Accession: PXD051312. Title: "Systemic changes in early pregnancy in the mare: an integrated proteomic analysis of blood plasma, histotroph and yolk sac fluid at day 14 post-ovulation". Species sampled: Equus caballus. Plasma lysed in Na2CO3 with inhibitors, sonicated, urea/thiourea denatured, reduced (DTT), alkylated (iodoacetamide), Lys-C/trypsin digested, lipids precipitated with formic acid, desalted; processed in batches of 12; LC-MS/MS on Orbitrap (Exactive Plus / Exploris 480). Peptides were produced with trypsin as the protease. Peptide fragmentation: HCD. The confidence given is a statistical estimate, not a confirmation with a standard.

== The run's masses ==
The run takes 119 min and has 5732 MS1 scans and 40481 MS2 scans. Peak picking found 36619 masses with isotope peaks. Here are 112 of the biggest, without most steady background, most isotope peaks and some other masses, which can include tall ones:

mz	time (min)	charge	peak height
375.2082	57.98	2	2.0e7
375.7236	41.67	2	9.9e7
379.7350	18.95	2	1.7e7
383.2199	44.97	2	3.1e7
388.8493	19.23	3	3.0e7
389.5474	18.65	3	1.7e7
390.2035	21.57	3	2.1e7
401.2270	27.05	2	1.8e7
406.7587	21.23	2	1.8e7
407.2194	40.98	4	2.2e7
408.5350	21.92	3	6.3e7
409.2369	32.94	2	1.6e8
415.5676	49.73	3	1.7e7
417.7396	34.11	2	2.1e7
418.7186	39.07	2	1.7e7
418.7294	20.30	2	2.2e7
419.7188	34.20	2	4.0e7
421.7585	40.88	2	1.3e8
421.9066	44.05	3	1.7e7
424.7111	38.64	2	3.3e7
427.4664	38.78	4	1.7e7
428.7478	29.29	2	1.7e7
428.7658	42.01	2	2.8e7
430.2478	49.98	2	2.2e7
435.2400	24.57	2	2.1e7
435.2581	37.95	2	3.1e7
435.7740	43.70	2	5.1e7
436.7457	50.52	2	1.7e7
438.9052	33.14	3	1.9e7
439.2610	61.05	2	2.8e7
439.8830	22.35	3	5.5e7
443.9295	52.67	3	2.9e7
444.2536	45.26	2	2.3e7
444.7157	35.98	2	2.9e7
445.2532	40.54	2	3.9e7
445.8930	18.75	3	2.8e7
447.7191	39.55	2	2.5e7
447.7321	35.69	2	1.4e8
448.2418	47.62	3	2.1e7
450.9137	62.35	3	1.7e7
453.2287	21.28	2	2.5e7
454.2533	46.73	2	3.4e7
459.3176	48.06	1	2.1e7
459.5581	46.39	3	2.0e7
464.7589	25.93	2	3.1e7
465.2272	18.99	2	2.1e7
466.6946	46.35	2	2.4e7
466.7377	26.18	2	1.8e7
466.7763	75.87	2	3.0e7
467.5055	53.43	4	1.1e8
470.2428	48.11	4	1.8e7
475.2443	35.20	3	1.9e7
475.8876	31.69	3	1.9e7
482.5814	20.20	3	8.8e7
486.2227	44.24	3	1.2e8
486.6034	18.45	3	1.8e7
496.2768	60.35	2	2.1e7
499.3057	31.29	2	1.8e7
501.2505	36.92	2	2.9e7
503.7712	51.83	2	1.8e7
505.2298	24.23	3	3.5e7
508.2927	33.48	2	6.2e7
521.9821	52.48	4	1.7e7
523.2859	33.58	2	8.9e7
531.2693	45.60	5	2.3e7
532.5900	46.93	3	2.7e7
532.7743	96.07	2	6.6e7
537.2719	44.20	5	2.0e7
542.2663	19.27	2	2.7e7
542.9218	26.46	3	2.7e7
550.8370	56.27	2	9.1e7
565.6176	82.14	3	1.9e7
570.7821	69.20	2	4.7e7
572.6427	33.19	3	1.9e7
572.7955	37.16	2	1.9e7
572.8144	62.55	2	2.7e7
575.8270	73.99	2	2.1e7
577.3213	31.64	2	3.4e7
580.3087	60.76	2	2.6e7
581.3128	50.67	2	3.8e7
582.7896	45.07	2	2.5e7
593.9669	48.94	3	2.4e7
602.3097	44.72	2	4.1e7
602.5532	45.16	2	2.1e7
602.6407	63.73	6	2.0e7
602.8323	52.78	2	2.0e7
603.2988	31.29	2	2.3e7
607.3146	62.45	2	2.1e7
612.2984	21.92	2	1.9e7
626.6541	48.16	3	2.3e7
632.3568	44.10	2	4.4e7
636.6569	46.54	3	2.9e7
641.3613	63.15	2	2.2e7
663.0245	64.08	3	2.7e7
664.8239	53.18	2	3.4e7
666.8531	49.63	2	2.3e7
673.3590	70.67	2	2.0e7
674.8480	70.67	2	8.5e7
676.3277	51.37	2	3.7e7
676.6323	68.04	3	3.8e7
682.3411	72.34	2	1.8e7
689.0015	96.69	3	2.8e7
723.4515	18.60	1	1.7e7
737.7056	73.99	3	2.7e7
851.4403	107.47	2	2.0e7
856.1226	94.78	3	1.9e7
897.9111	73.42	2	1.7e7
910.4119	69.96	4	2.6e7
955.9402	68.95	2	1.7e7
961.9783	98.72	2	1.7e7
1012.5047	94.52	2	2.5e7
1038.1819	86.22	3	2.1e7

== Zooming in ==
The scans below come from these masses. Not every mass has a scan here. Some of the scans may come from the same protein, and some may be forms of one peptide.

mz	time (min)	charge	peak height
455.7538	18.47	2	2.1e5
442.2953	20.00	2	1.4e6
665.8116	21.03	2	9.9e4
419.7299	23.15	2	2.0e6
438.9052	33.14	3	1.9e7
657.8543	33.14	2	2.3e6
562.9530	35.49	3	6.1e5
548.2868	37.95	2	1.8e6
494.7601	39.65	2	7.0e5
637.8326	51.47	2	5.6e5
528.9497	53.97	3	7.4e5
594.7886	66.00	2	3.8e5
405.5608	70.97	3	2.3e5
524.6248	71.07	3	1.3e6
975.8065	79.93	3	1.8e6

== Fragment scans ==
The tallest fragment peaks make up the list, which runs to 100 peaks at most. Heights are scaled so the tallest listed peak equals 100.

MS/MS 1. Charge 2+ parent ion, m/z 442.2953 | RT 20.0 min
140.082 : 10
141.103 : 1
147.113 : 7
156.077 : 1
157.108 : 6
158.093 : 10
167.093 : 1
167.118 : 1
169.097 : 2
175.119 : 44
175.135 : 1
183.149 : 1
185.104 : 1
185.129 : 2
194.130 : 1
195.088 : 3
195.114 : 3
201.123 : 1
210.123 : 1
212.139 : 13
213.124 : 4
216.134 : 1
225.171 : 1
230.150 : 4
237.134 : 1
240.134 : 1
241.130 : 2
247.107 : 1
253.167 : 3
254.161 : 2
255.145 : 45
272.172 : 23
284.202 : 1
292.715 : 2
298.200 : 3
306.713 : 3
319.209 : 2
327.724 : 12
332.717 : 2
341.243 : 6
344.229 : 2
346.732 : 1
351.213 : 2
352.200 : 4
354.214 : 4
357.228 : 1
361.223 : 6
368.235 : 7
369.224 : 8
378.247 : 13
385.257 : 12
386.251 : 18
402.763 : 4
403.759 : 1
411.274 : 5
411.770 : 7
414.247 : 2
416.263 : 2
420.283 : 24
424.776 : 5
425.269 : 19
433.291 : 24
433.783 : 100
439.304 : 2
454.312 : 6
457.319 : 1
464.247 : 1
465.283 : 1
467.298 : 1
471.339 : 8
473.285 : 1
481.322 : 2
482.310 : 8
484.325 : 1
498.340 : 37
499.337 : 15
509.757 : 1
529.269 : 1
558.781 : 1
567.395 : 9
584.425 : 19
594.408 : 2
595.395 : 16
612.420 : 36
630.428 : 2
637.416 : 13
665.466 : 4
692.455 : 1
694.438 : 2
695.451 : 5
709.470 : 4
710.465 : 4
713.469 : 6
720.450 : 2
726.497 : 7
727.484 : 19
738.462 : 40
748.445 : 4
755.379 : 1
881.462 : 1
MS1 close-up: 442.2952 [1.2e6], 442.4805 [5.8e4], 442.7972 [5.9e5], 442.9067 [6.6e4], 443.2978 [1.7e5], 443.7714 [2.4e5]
What it could be:
1) KTRIIPR, probability 0.99
Protein: H2A clustered histone 19 (A0A9L0RJJ9)
Annotation:
* 175.119 = y1
* 272.172 = y2
* 385.257 = y3
* 498.340 = y4
* 327.724 = y5 2+
* 378.247 = y6 2+
* 230.150 = b2
* 386.251 = b3
* 499.337 = b4
* 612.420 = b5
* 306.713 = b5 2+
* 709.470 = b6
* 157.108 = y1-H2O
* 158.093 = y1-NH3
* 254.161 = y2-H2O
* 255.145 = y2-NH3
* 637.416 = y5-NH3
* 319.209 = y5-NH3 2+
* 738.462 = y6-NH3
* 212.139 = b2-H2O
* 213.124 = b2-NH3
* 369.224 = b3-NH3
* 481.322 = b4-H2O
* 482.310 = b4-NH3
* 594.408 = b5-H2O
* 595.395 = b5-NH3
* 298.200 = b5-NH3 2+
* 471.339 = a4
* 584.425 = a5
* 433.291 = precursor-H2O 2+
* 433.783 = precursor-NH3 2+
* 484.325 = internal TRII

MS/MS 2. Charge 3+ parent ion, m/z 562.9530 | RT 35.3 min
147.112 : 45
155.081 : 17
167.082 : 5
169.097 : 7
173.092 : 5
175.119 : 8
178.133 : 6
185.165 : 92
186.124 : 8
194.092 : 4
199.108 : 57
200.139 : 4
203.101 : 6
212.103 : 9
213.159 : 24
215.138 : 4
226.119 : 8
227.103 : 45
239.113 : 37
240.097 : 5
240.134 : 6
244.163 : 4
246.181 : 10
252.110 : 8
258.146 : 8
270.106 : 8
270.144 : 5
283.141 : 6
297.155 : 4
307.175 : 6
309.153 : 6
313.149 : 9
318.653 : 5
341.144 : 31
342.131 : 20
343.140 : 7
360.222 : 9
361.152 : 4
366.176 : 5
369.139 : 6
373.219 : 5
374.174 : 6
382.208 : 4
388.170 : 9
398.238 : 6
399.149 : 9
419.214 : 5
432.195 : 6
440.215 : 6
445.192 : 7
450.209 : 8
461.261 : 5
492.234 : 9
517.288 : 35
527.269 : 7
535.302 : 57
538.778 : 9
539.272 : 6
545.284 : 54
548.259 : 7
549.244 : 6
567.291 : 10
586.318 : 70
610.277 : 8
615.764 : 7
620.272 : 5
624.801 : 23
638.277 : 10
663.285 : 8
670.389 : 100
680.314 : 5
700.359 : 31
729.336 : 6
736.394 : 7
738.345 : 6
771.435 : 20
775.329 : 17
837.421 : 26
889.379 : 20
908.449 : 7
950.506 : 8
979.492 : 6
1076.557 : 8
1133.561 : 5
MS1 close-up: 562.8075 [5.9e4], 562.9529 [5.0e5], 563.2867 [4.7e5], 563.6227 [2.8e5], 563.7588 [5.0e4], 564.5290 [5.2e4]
What it could be:
1) VIPEDGPAAHNPENVK, probability 0.99
Protein: 2-oxoglutarate dehydrogenase complex component E1 (OGDH, F6WSE2)
Annotation:
* 147.112 = y1
* 246.181 = y2
* 360.222 = y3
* 586.318 = y5
* 700.359 = y6
* 837.421 = y7
* 419.214 = y7 2+
* 908.449 = y8
* 979.492 = y9
* 1076.557 = y10
* 538.778 = y10 2+
* 1133.561 = y11
* 567.291 = y11 2+
* 624.801 = y12 2+
* 492.234 = y14 3+
* 213.159 = b2
* 680.314 = y13-H2O 2+
* 729.336 = y14-NH3 2+
* 185.165 = a2
* 226.119 = internal GPA
* 240.134 = internal PAA
* 270.106 = internal DGP
* 297.155 = internal GPAA
* 341.144 = internal NPE
* 342.131 = internal PED
* 399.149 = internal PEDG
* 440.215 = internal PENV

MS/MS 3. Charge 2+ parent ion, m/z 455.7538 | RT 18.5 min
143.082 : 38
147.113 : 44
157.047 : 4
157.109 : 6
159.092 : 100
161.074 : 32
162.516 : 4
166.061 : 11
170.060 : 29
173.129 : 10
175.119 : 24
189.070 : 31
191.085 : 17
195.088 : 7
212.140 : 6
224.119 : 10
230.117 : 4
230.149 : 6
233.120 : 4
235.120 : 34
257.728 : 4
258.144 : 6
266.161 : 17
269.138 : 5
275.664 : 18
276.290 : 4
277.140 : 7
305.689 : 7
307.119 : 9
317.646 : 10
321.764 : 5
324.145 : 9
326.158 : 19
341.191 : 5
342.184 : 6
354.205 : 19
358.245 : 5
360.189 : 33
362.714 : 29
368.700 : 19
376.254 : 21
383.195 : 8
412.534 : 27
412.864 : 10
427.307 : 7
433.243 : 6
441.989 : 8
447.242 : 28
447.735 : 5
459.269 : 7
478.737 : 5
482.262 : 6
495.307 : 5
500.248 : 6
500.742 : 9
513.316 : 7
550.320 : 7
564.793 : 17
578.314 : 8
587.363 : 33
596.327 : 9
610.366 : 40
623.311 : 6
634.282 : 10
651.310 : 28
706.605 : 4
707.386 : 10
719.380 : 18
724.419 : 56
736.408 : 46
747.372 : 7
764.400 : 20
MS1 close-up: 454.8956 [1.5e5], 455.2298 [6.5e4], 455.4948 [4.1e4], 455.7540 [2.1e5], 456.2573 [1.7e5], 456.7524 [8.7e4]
What it could be: no peptide assigned

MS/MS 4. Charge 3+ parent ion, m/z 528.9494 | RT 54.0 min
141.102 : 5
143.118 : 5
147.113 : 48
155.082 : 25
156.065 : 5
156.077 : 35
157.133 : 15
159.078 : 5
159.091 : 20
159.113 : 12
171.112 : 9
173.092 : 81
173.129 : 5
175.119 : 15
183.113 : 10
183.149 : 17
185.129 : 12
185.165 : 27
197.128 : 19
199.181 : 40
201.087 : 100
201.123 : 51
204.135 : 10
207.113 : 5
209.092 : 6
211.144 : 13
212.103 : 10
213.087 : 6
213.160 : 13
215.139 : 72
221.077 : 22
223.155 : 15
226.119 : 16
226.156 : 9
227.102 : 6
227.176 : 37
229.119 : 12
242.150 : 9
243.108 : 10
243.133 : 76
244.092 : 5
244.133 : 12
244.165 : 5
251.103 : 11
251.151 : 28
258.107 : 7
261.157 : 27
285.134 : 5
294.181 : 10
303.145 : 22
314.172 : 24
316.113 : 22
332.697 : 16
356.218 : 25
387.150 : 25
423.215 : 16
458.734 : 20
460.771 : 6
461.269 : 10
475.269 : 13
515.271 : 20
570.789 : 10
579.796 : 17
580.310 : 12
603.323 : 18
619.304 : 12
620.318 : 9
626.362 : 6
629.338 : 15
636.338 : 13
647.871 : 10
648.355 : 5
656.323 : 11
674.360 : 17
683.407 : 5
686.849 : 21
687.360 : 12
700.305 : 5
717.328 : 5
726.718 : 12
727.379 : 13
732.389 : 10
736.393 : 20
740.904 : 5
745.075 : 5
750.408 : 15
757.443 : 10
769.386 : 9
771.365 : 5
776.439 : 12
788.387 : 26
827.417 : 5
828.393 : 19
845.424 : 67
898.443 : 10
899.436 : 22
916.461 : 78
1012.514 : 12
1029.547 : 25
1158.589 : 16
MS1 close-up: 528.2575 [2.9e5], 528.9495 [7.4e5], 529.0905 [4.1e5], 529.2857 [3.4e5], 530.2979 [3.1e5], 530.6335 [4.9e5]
What it could be:
1) AEILELAGNAARDNK, probability 0.99
Protein: H2A clustered histone 19 (A0A9L0RJJ9)
Annotation:
* 147.113 = y1
* 261.157 = y2
* 603.323 = y5
* 674.360 = y6
* 845.424 = y8
* 423.215 = y8 2+
* 916.461 = y9
* 458.734 = y9 2+
* 1029.547 = y10
* 515.271 = y10 2+
* 1158.589 = y11
* 579.796 = y11 2+
* 636.338 = y12 2+
* 201.087 = b2
* 314.172 = b3
* 244.133 = y2-NH3
* 827.417 = y8-H2O
* 828.393 = y8-NH3
* 898.443 = y9-H2O
* 899.436 = y9-NH3
* 1012.514 = y10-NH3
* 570.789 = y11-H2O 2+
* 173.092 = a2
* 242.150 = internal LAG
* 243.108 = internal AGN
* 356.218 = internal EIL

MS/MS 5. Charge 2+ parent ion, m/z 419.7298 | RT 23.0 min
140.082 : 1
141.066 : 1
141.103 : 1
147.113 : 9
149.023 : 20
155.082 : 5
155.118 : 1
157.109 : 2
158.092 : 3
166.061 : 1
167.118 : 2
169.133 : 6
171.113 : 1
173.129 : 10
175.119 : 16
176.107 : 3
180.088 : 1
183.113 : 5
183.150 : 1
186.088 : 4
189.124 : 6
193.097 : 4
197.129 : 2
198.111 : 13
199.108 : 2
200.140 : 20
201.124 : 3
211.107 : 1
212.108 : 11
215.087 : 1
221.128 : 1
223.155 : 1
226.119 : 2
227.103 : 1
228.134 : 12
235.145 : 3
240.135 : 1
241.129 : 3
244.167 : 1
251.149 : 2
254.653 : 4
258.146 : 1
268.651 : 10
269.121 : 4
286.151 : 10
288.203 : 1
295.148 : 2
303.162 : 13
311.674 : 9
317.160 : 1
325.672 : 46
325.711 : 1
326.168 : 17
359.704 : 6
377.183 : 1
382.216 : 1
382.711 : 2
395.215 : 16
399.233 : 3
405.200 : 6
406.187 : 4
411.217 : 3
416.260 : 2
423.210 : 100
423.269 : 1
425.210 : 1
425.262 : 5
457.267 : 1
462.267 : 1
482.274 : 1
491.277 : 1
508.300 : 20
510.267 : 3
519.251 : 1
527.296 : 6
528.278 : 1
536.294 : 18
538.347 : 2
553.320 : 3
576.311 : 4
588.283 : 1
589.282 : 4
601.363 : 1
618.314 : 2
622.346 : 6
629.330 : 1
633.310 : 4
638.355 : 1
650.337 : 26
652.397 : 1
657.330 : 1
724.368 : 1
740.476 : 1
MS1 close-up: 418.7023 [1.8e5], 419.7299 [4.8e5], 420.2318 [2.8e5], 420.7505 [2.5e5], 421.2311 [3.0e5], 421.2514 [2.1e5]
What it could be:
1) REHINLG, probability 0.95
Protein: Non-selective voltage-gated ion channel VDAC1 (VDAC1, A0A9L0RQ54)
Annotation:
* 189.124 = y2
* 286.151 = b2
* 423.210 = b3
* 536.294 = b4
* 268.651 = b4 2+
* 650.337 = b5
* 325.672 = b5 2+
* 382.216 = b6 2+
* 171.113 = y2-H2O
* 269.121 = b2-NH3
* 405.200 = b3-H2O
* 406.187 = b3-NH3
* 633.310 = b5-NH3
* 317.160 = b5-NH3 2+
* 395.215 = a3
* 508.300 = a4
* 622.346 = a5
* 411.217 = precursor-NH3 2+
* 200.140 = internal IN-CO
* 223.155 = internal HI-CO
* 228.134 = internal IN
* 251.149 = internal HI

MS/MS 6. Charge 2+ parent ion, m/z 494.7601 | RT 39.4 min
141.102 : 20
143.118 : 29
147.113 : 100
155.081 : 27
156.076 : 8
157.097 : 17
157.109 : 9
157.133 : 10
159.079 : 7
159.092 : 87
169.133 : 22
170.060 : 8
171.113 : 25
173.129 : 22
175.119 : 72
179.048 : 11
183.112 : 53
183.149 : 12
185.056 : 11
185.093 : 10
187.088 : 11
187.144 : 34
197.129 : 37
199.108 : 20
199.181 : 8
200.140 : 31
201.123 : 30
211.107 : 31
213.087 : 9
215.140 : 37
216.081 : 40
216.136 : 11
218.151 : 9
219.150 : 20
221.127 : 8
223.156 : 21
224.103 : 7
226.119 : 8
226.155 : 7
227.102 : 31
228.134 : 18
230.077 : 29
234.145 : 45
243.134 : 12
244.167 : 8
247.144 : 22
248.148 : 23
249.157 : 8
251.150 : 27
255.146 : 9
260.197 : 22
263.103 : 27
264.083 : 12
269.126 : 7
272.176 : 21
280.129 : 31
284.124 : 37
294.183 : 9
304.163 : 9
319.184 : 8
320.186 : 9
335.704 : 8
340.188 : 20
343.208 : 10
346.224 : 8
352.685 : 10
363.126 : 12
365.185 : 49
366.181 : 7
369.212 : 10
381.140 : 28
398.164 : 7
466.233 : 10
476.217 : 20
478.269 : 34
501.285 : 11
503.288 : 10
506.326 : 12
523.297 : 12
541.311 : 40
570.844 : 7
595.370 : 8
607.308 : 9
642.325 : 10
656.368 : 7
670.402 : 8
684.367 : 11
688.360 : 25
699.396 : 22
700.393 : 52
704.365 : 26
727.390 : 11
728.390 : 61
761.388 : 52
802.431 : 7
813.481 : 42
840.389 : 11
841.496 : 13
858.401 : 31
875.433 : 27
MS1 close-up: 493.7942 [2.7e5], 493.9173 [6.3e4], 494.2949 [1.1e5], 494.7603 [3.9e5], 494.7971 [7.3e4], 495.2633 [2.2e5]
What it could be:
1) INGPEIMSK, probability 0.99
Protein: Transitional endoplasmic reticulum ATPase (VCP, A0A3Q2HWP9)
Annotation:
* 147.113 = y1
* 234.145 = y2
* 365.185 = y3
* 478.269 = y4
* 607.308 = y5
* 304.163 = y5 2+
* 704.365 = y6
* 352.685 = y6 2+
* 761.388 = y7
* 875.433 = y8
* 228.134 = b2
* 216.136 = y2-H2O
* 858.401 = y8-NH3
* 211.107 = b2-NH3
* 200.140 = a2
* 269.126 = internal NGP
* 284.124 = internal GPE
* 340.188 = internal PEI
* 398.164 = internal NGPE

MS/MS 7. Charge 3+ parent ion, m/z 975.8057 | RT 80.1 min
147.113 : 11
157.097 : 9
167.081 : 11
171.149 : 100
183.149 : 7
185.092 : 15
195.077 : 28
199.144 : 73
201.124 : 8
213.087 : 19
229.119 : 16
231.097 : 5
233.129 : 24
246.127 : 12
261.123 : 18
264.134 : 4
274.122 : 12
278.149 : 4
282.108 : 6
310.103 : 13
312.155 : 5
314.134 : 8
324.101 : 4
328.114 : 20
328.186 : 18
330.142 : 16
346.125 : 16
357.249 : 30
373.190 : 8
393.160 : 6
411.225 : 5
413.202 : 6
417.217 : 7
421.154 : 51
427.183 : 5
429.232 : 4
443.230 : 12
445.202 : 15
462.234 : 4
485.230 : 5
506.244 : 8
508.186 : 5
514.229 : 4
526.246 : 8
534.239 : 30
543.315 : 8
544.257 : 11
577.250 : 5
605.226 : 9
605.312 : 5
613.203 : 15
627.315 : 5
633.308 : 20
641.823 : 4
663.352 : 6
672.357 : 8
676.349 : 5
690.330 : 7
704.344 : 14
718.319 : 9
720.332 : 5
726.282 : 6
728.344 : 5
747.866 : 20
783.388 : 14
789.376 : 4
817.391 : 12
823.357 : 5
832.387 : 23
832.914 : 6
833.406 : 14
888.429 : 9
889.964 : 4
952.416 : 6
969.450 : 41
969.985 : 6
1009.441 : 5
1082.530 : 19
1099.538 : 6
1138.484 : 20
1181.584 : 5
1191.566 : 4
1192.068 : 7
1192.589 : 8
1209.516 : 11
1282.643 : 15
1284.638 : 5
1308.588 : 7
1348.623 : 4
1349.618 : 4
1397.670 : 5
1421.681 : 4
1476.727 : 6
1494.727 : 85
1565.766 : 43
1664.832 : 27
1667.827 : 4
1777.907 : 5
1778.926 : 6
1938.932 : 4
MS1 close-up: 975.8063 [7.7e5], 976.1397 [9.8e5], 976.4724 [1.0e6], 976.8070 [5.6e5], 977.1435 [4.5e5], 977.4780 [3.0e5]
What it could be:
1) VVETDPSPYC(cam)IVAPDTVIHC(cam)EGEPIK, probability 0.99
Protein: Transitional endoplasmic reticulum ATPase (VCP, A0A3Q2HWP9)
Annotation:
* 147.113 = y1
* 357.249 = y3
* 543.315 = y5
* 672.357 = y6
* 832.387 = y7
* 969.450 = y8
* 485.230 = y8 2+
* 1082.530 = y9
* 1181.584 = y10
* 1282.643 = y11
* 641.823 = y11 2+
* 1397.670 = y12
* 1494.727 = y13
* 747.866 = y13 2+
* 1565.766 = y14
* 783.388 = y14 2+
* 1664.832 = y15
* 832.914 = y15 2+
* 1777.907 = y16
* 1099.538 = y19 2+
* 1191.566 = y21 2+
* 199.144 = b2
* 328.186 = b3
* 429.232 = b4
* 544.257 = b5
* 728.344 = b7
* 952.416 = y8-NH3
* 633.308 = y11-NH3 2+
* 690.330 = y12-H2O 2+
* 1476.727 = y13-H2O
* 411.225 = b4-H2O
* 526.246 = b5-H2O
* 1938.932 = b18-H2O
* 171.149 = a2
* 157.097 = internal PS-CO
* 167.081 = internal PS-H2O
* 185.092 = internal PS
* 201.124 = internal TV
* 213.087 = internal DP
* 229.119 = internal VE
* 231.097 = internal ET
* 233.129 = internal PY-CO
* 246.127 = internal C(cam)I-CO
* 261.123 = internal PY
* 274.122 = internal C(cam)I
* 314.134 = internal TDP
* 324.101 = internal YC(cam)
* 328.114 = internal ETD-H2O
* 346.125 = internal ETD
* 373.190 = internal C(cam)IV
* 413.202 = internal PDTV
* 421.154 = internal PYC(cam)
* 508.186 = internal SPYC(cam)
* 534.239 = internal PYC(cam)I
* 704.344 = internal PYC(cam)IVA
* 718.319 = internal PSPYC(cam)I
* 1192.068 = y21 2+ 13C

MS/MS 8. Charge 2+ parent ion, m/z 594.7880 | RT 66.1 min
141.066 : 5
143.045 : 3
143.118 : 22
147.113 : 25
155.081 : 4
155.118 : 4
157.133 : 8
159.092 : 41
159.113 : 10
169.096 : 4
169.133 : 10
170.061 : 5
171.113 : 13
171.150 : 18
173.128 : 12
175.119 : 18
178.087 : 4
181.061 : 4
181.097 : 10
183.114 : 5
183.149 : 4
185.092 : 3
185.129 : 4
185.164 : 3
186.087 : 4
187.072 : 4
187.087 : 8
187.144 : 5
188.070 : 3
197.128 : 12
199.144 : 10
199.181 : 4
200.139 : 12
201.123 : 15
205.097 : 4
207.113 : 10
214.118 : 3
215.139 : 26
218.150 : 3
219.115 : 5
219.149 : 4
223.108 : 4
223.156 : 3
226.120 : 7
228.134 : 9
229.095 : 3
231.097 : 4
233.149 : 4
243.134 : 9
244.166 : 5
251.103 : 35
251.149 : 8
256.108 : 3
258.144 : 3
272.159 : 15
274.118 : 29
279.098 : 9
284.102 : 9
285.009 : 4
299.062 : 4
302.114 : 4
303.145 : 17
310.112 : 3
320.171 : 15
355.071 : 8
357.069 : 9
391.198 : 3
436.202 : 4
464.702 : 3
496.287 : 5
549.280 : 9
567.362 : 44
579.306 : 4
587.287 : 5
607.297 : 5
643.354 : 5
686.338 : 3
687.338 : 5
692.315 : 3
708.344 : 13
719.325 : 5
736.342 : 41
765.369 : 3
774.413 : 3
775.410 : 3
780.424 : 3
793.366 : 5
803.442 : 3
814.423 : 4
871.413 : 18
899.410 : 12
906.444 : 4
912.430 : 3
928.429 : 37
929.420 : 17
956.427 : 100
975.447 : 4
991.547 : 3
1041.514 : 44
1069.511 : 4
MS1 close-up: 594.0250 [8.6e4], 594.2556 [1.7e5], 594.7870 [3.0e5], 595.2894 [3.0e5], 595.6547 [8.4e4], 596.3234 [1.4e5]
What it could be:
1) YRWTEYGLT, probability 0.98
Protein: Non-selective voltage-gated ion channel VDAC1 (VDAC1, A0A9L0RQ54)
Annotation:
* 233.149 = y2
* 320.171 = b2
* 607.297 = b4
* 736.342 = b5
* 899.410 = b6
* 956.427 = b7
* 1069.511 = b8
* 215.139 = y2-H2O
* 272.159 = y3-H2O
* 303.145 = b2-NH3
* 719.325 = b5-NH3
* 579.306 = a4
* 708.344 = a5
* 871.413 = a6
* 928.429 = a7
* 1041.514 = a8
* 159.092 = imm. W

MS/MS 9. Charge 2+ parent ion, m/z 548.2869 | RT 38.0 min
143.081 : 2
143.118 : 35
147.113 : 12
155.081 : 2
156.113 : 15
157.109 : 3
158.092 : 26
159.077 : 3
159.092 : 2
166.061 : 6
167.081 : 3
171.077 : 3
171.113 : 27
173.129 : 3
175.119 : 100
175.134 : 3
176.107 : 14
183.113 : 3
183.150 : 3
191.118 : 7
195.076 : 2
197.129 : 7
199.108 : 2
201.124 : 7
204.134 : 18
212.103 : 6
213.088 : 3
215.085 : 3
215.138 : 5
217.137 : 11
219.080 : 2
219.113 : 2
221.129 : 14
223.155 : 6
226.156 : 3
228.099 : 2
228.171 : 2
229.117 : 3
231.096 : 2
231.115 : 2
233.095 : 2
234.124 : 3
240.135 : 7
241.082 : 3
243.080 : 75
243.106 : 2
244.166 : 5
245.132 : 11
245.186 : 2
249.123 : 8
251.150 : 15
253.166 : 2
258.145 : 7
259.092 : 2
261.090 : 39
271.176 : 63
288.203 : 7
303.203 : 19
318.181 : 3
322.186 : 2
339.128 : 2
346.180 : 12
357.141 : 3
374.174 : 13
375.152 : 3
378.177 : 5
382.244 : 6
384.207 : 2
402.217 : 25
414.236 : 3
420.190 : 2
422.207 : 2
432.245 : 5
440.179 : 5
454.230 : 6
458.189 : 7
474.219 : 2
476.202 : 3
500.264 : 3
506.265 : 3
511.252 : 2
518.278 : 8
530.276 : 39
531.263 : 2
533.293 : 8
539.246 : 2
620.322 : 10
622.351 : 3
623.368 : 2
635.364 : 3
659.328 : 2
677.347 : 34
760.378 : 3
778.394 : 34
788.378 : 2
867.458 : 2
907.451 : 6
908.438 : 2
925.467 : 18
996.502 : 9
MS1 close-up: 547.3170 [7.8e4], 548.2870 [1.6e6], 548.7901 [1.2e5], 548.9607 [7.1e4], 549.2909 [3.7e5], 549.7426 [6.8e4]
What it could be:
1) VAFTGSTEVGK, probability 0.98
Protein: aldehyde dehydrogenase (NAD(+)) (ALDH1A1, A0A3Q2HFL4)
Annotation:
* 147.113 = y1
* 204.134 = y2
* 303.203 = y3
* 432.245 = y4
* 533.293 = y5
* 620.322 = y6
* 677.347 = y7
* 778.394 = y8
* 925.467 = y9
* 996.502 = y10
* 171.113 = b2
* 318.181 = b3
* 414.236 = y4-H2O
* 258.145 = y5-H2O 2+
* 760.378 = y8-H2O
* 907.451 = y9-H2O
* 908.438 = y9-NH3
* 454.230 = y9-H2O 2+
* 143.118 = a2
* 375.152 = internal GSTE

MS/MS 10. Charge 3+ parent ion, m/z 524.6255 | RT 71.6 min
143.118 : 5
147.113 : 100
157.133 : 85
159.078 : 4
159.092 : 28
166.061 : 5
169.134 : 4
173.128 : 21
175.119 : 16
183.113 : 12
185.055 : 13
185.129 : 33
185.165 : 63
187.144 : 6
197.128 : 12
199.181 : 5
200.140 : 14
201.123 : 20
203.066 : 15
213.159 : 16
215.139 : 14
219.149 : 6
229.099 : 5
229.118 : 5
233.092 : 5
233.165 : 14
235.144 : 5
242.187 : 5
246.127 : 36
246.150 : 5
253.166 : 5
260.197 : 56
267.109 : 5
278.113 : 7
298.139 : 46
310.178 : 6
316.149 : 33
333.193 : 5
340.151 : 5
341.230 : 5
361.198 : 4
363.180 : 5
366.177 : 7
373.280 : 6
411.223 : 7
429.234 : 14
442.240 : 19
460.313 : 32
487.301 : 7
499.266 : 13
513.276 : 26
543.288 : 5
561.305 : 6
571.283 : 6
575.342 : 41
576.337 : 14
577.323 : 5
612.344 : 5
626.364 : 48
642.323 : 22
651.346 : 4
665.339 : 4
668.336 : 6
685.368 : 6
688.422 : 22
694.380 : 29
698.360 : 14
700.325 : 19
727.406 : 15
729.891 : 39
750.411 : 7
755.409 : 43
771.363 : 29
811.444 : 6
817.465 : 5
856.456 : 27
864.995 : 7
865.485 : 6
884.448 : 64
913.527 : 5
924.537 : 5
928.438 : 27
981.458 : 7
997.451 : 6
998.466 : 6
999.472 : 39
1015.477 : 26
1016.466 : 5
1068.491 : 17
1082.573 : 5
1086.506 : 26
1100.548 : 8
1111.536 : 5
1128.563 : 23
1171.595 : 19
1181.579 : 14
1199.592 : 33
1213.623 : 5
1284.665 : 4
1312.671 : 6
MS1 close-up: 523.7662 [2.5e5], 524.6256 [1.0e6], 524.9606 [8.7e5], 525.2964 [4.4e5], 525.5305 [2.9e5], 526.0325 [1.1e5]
What it could be:
1) LAIRGDEELDSLIK, probability 0.99
Protein: a variant or close relative of H2A clustered histone 19 (A0A9L0RJJ9)
Annotation:
* 147.113 = y1
* 260.197 = y2
* 373.280 = y3
* 187.144 = y3 2+
* 460.313 = y4
* 575.342 = y5
* 688.422 = y6
* 817.465 = y7
* 694.380 = y12 2+
* 729.891 = y13 2+
* 185.129 = b2
* 626.364 = b6
* 755.409 = b7
* 884.448 = b8
* 499.266 = b9 2+
* 1199.592 = b11
* 1312.671 = b12
* 242.187 = y2-H2O
* 1100.548 = y10-H2O
* 685.368 = y12-H2O 2+
* 219.149 = b4-NH3 2+
* 1181.579 = b11-H2O
* 157.133 = a2
* 727.406 = a7
* 856.456 = a8
* 1171.595 = a11
* 173.128 = internal SL-CO
* 183.113 = internal SL-H2O
* 185.055 = internal DS-H2O
* 201.123 = internal SL
* 203.066 = internal DS
* 229.118 = internal LD
* 298.139 = internal LDS-H2O
* 316.149 = internal LDS
* 341.230 = internal AIR
* 429.234 = internal LDSL
* 442.240 = internal IRGD

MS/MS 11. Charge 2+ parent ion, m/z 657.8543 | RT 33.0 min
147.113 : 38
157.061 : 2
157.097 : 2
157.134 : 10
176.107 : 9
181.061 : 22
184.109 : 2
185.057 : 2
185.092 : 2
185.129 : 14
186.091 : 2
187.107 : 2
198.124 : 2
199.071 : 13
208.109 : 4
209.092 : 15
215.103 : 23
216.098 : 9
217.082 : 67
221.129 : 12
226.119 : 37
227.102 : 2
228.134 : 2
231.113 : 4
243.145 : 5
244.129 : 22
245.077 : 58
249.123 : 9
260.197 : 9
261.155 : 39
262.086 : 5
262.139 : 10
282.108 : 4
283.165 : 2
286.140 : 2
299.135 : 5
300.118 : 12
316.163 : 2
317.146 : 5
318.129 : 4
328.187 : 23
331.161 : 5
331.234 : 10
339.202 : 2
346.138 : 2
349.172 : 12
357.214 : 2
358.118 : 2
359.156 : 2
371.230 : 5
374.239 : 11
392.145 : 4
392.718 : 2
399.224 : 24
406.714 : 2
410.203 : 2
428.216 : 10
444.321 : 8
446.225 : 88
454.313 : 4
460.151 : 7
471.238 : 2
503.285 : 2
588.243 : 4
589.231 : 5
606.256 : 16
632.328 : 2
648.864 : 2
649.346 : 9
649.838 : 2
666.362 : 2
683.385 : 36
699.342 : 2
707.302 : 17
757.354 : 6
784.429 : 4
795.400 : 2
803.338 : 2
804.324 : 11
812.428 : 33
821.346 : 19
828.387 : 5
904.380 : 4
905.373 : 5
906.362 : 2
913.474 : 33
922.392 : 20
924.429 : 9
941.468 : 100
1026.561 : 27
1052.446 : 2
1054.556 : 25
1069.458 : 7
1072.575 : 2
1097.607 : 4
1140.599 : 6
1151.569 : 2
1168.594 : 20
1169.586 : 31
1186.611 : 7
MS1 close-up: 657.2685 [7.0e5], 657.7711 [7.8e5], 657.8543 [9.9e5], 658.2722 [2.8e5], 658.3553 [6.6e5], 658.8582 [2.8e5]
What it could be:
1) LAIRNDEELNK, probability 0.99
Protein: H2A clustered histone 19 (A0A9L0RJJ9)
Annotation:
* 147.113 = y1
* 261.155 = y2
* 374.239 = y3
* 503.285 = y4
* 632.328 = y5
* 185.129 = b2
* 454.313 = b4
* 683.385 = b6
* 812.428 = b7
* 406.714 = b7 2+
* 941.468 = b8
* 471.238 = b8 2+
* 1054.556 = b9
* 1168.594 = b10
* 243.145 = y2-H2O
* 244.129 = y2-NH3
* 357.214 = y3-NH3
* 666.362 = b6-NH3
* 795.400 = b7-NH3
* 1151.569 = b10-NH3
* 157.134 = a2
* 784.429 = a7
* 913.474 = a8
* 1026.561 = a9
* 1140.599 = a10
* 649.346 = precursor-NH3 2+

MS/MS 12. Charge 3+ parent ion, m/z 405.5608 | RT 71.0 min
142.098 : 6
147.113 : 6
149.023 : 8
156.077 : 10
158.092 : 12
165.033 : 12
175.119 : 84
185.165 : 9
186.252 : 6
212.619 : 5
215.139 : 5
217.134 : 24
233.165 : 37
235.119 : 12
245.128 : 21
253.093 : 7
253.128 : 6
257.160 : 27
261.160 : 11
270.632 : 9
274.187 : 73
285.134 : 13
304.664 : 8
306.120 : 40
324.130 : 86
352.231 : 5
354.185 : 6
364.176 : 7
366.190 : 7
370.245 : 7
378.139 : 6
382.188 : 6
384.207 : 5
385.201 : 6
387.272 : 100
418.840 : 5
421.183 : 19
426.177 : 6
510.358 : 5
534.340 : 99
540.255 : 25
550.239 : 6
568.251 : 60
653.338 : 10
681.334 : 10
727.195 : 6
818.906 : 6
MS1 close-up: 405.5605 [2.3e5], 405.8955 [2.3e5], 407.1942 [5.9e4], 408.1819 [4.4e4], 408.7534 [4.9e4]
What it could be:
1) AN(deam)HPFLFVIR, probability 0.90
2) AN(deam)HPFLFIVR, probability 0.05
Protein: Serpin B7 (SERPINB7, A0A9L0RSB8)
Annotation (best match):
* 175.119 = y1
* 387.272 = y3
* 534.340 = y4
* 324.130 = b3
* 421.183 = b4
* 568.251 = b5
* 681.334 = b6
* 158.092 = y1-NH3
* 370.245 = y3-NH3
* 306.120 = b3-H2O
* 550.239 = b5-H2O
* 540.255 = a5
* 653.338 = a6
* 217.134 = internal PF-CO
* 233.165 = internal FL-CO
* 235.119 = internal HP
* 245.128 = internal PF
* 253.093 = internal N(deam)H
* 261.160 = internal FL
* 382.188 = internal HPF

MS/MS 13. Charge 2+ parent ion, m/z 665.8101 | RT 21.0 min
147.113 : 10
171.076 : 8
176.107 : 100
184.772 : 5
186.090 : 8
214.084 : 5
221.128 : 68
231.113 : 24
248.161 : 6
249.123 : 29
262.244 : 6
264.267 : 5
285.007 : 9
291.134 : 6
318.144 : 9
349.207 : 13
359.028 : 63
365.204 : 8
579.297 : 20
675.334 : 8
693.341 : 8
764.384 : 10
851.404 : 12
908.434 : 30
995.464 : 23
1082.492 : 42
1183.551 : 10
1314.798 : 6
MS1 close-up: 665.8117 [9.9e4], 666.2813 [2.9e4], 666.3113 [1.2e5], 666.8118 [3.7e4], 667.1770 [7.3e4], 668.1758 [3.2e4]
What it could be:
1) FTSSGSANTETTK, probability 0.99
Protein: Non-selective voltage-gated ion channel VDAC1 (VDAC1, A0A9L0RQ54)
Annotation:
* 147.113 = y1
* 248.161 = y2
* 349.207 = y3
* 579.297 = y5
* 693.341 = y6
* 764.384 = y7
* 851.404 = y8
* 908.434 = y9
* 995.464 = y10
* 1082.492 = y11
* 1183.551 = y12
* 249.123 = b2
* 675.334 = y6-H2O
* 231.113 = b2-H2O
* 318.144 = b3-H2O
* 221.128 = a2

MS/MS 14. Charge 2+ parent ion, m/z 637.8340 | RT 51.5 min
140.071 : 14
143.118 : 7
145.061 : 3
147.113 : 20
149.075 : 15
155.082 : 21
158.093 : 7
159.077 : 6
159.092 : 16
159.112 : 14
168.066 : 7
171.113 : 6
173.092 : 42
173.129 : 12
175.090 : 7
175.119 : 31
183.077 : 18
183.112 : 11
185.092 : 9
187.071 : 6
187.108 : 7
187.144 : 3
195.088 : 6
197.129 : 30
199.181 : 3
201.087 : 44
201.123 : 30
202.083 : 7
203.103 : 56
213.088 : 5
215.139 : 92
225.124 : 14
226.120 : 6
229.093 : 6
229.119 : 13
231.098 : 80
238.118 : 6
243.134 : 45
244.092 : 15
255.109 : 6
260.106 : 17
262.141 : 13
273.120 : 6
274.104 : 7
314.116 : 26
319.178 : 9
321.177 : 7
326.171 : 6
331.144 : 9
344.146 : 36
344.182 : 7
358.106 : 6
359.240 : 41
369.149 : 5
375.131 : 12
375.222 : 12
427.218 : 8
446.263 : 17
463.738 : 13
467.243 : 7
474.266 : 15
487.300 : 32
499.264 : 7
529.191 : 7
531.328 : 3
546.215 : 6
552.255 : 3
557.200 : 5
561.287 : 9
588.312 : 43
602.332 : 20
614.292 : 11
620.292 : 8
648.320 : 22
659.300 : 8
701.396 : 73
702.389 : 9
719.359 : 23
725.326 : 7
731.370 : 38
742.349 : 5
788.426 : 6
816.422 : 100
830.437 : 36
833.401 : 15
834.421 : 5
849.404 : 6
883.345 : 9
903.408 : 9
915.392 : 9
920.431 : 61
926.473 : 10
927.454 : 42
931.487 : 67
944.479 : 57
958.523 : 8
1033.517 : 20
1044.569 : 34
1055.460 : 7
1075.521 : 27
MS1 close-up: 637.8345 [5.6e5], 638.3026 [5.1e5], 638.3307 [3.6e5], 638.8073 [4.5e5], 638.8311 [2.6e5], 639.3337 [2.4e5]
What it could be:
1) TEITVEDQLAR, probability 0.99
Protein: Non-selective voltage-gated ion channel VDAC1 (VDAC1, A0A9L0RQ54)
Annotation:
* 175.119 = y1
* 359.240 = y3
* 487.300 = y4
* 602.332 = y5
* 731.370 = y6
* 830.437 = y7
* 931.487 = y8
* 1044.569 = y9
* 231.098 = b2
* 344.182 = b3
* 158.093 = y1-NH3
* 213.088 = b2-H2O
* 326.171 = b3-H2O
* 427.218 = b4-H2O
* 203.103 = a2
* 344.146 = internal VED

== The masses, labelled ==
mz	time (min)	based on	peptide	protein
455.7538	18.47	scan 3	not assigned	-
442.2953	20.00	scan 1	KTRIIPR	H2A clustered histone 19 (A0A9L0RJJ9)
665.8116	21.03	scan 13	FTSSGSANTETTK	VDAC1
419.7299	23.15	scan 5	REHINLG	VDAC1
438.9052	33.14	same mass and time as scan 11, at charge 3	LAIRNDEELNK	H2A clustered histone 19 (A0A9L0RJJ9)
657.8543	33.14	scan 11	LAIRNDEELNK	H2A clustered histone 19 (A0A9L0RJJ9)
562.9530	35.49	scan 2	VIPEDGPAAHNPENVK	OGDH
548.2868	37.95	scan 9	VAFTGSTEVGK	ALDH1A1
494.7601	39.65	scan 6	INGPEIMSK	VCP
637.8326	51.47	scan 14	TEITVEDQLAR	VDAC1
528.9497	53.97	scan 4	AEILELAGNAARDNK	H2A clustered histone 19 (A0A9L0RJJ9)
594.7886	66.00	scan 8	YRWTEYGLT	VDAC1
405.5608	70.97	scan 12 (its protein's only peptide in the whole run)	AN(deam)HPFLFVIR	SERPINB7 (rests on one peptide)
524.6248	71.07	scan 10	LAIRGDEELDSLIK	a variant or close relative of H2A clustered histone 19 (A0A9L0RJJ9)
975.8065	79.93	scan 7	VVETDPSPYC(cam)IVAPDTVIHC(cam)EGEPIK	VCP

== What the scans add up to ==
- Scans 1, 4, 10 and 11: 4 peptides of H2A clustered histone 19 (A0A9L0RJJ9) or of its close relatives.
- Scans 5, 8, 13 and 14: 4 peptides of Non-selective voltage-gated ion channel VDAC1 (VDAC1, A0A9L0RQ54). These scans cover residues 110-122, 131-139, 152-162 and 189-195 of its 352 residues.
- Scans 6 and 7: 2 peptides of Transitional endoplasmic reticulum ATPase (VCP, A0A3Q2HWP9). These scans cover residues 165-190 and 269-277 of its 804 residues.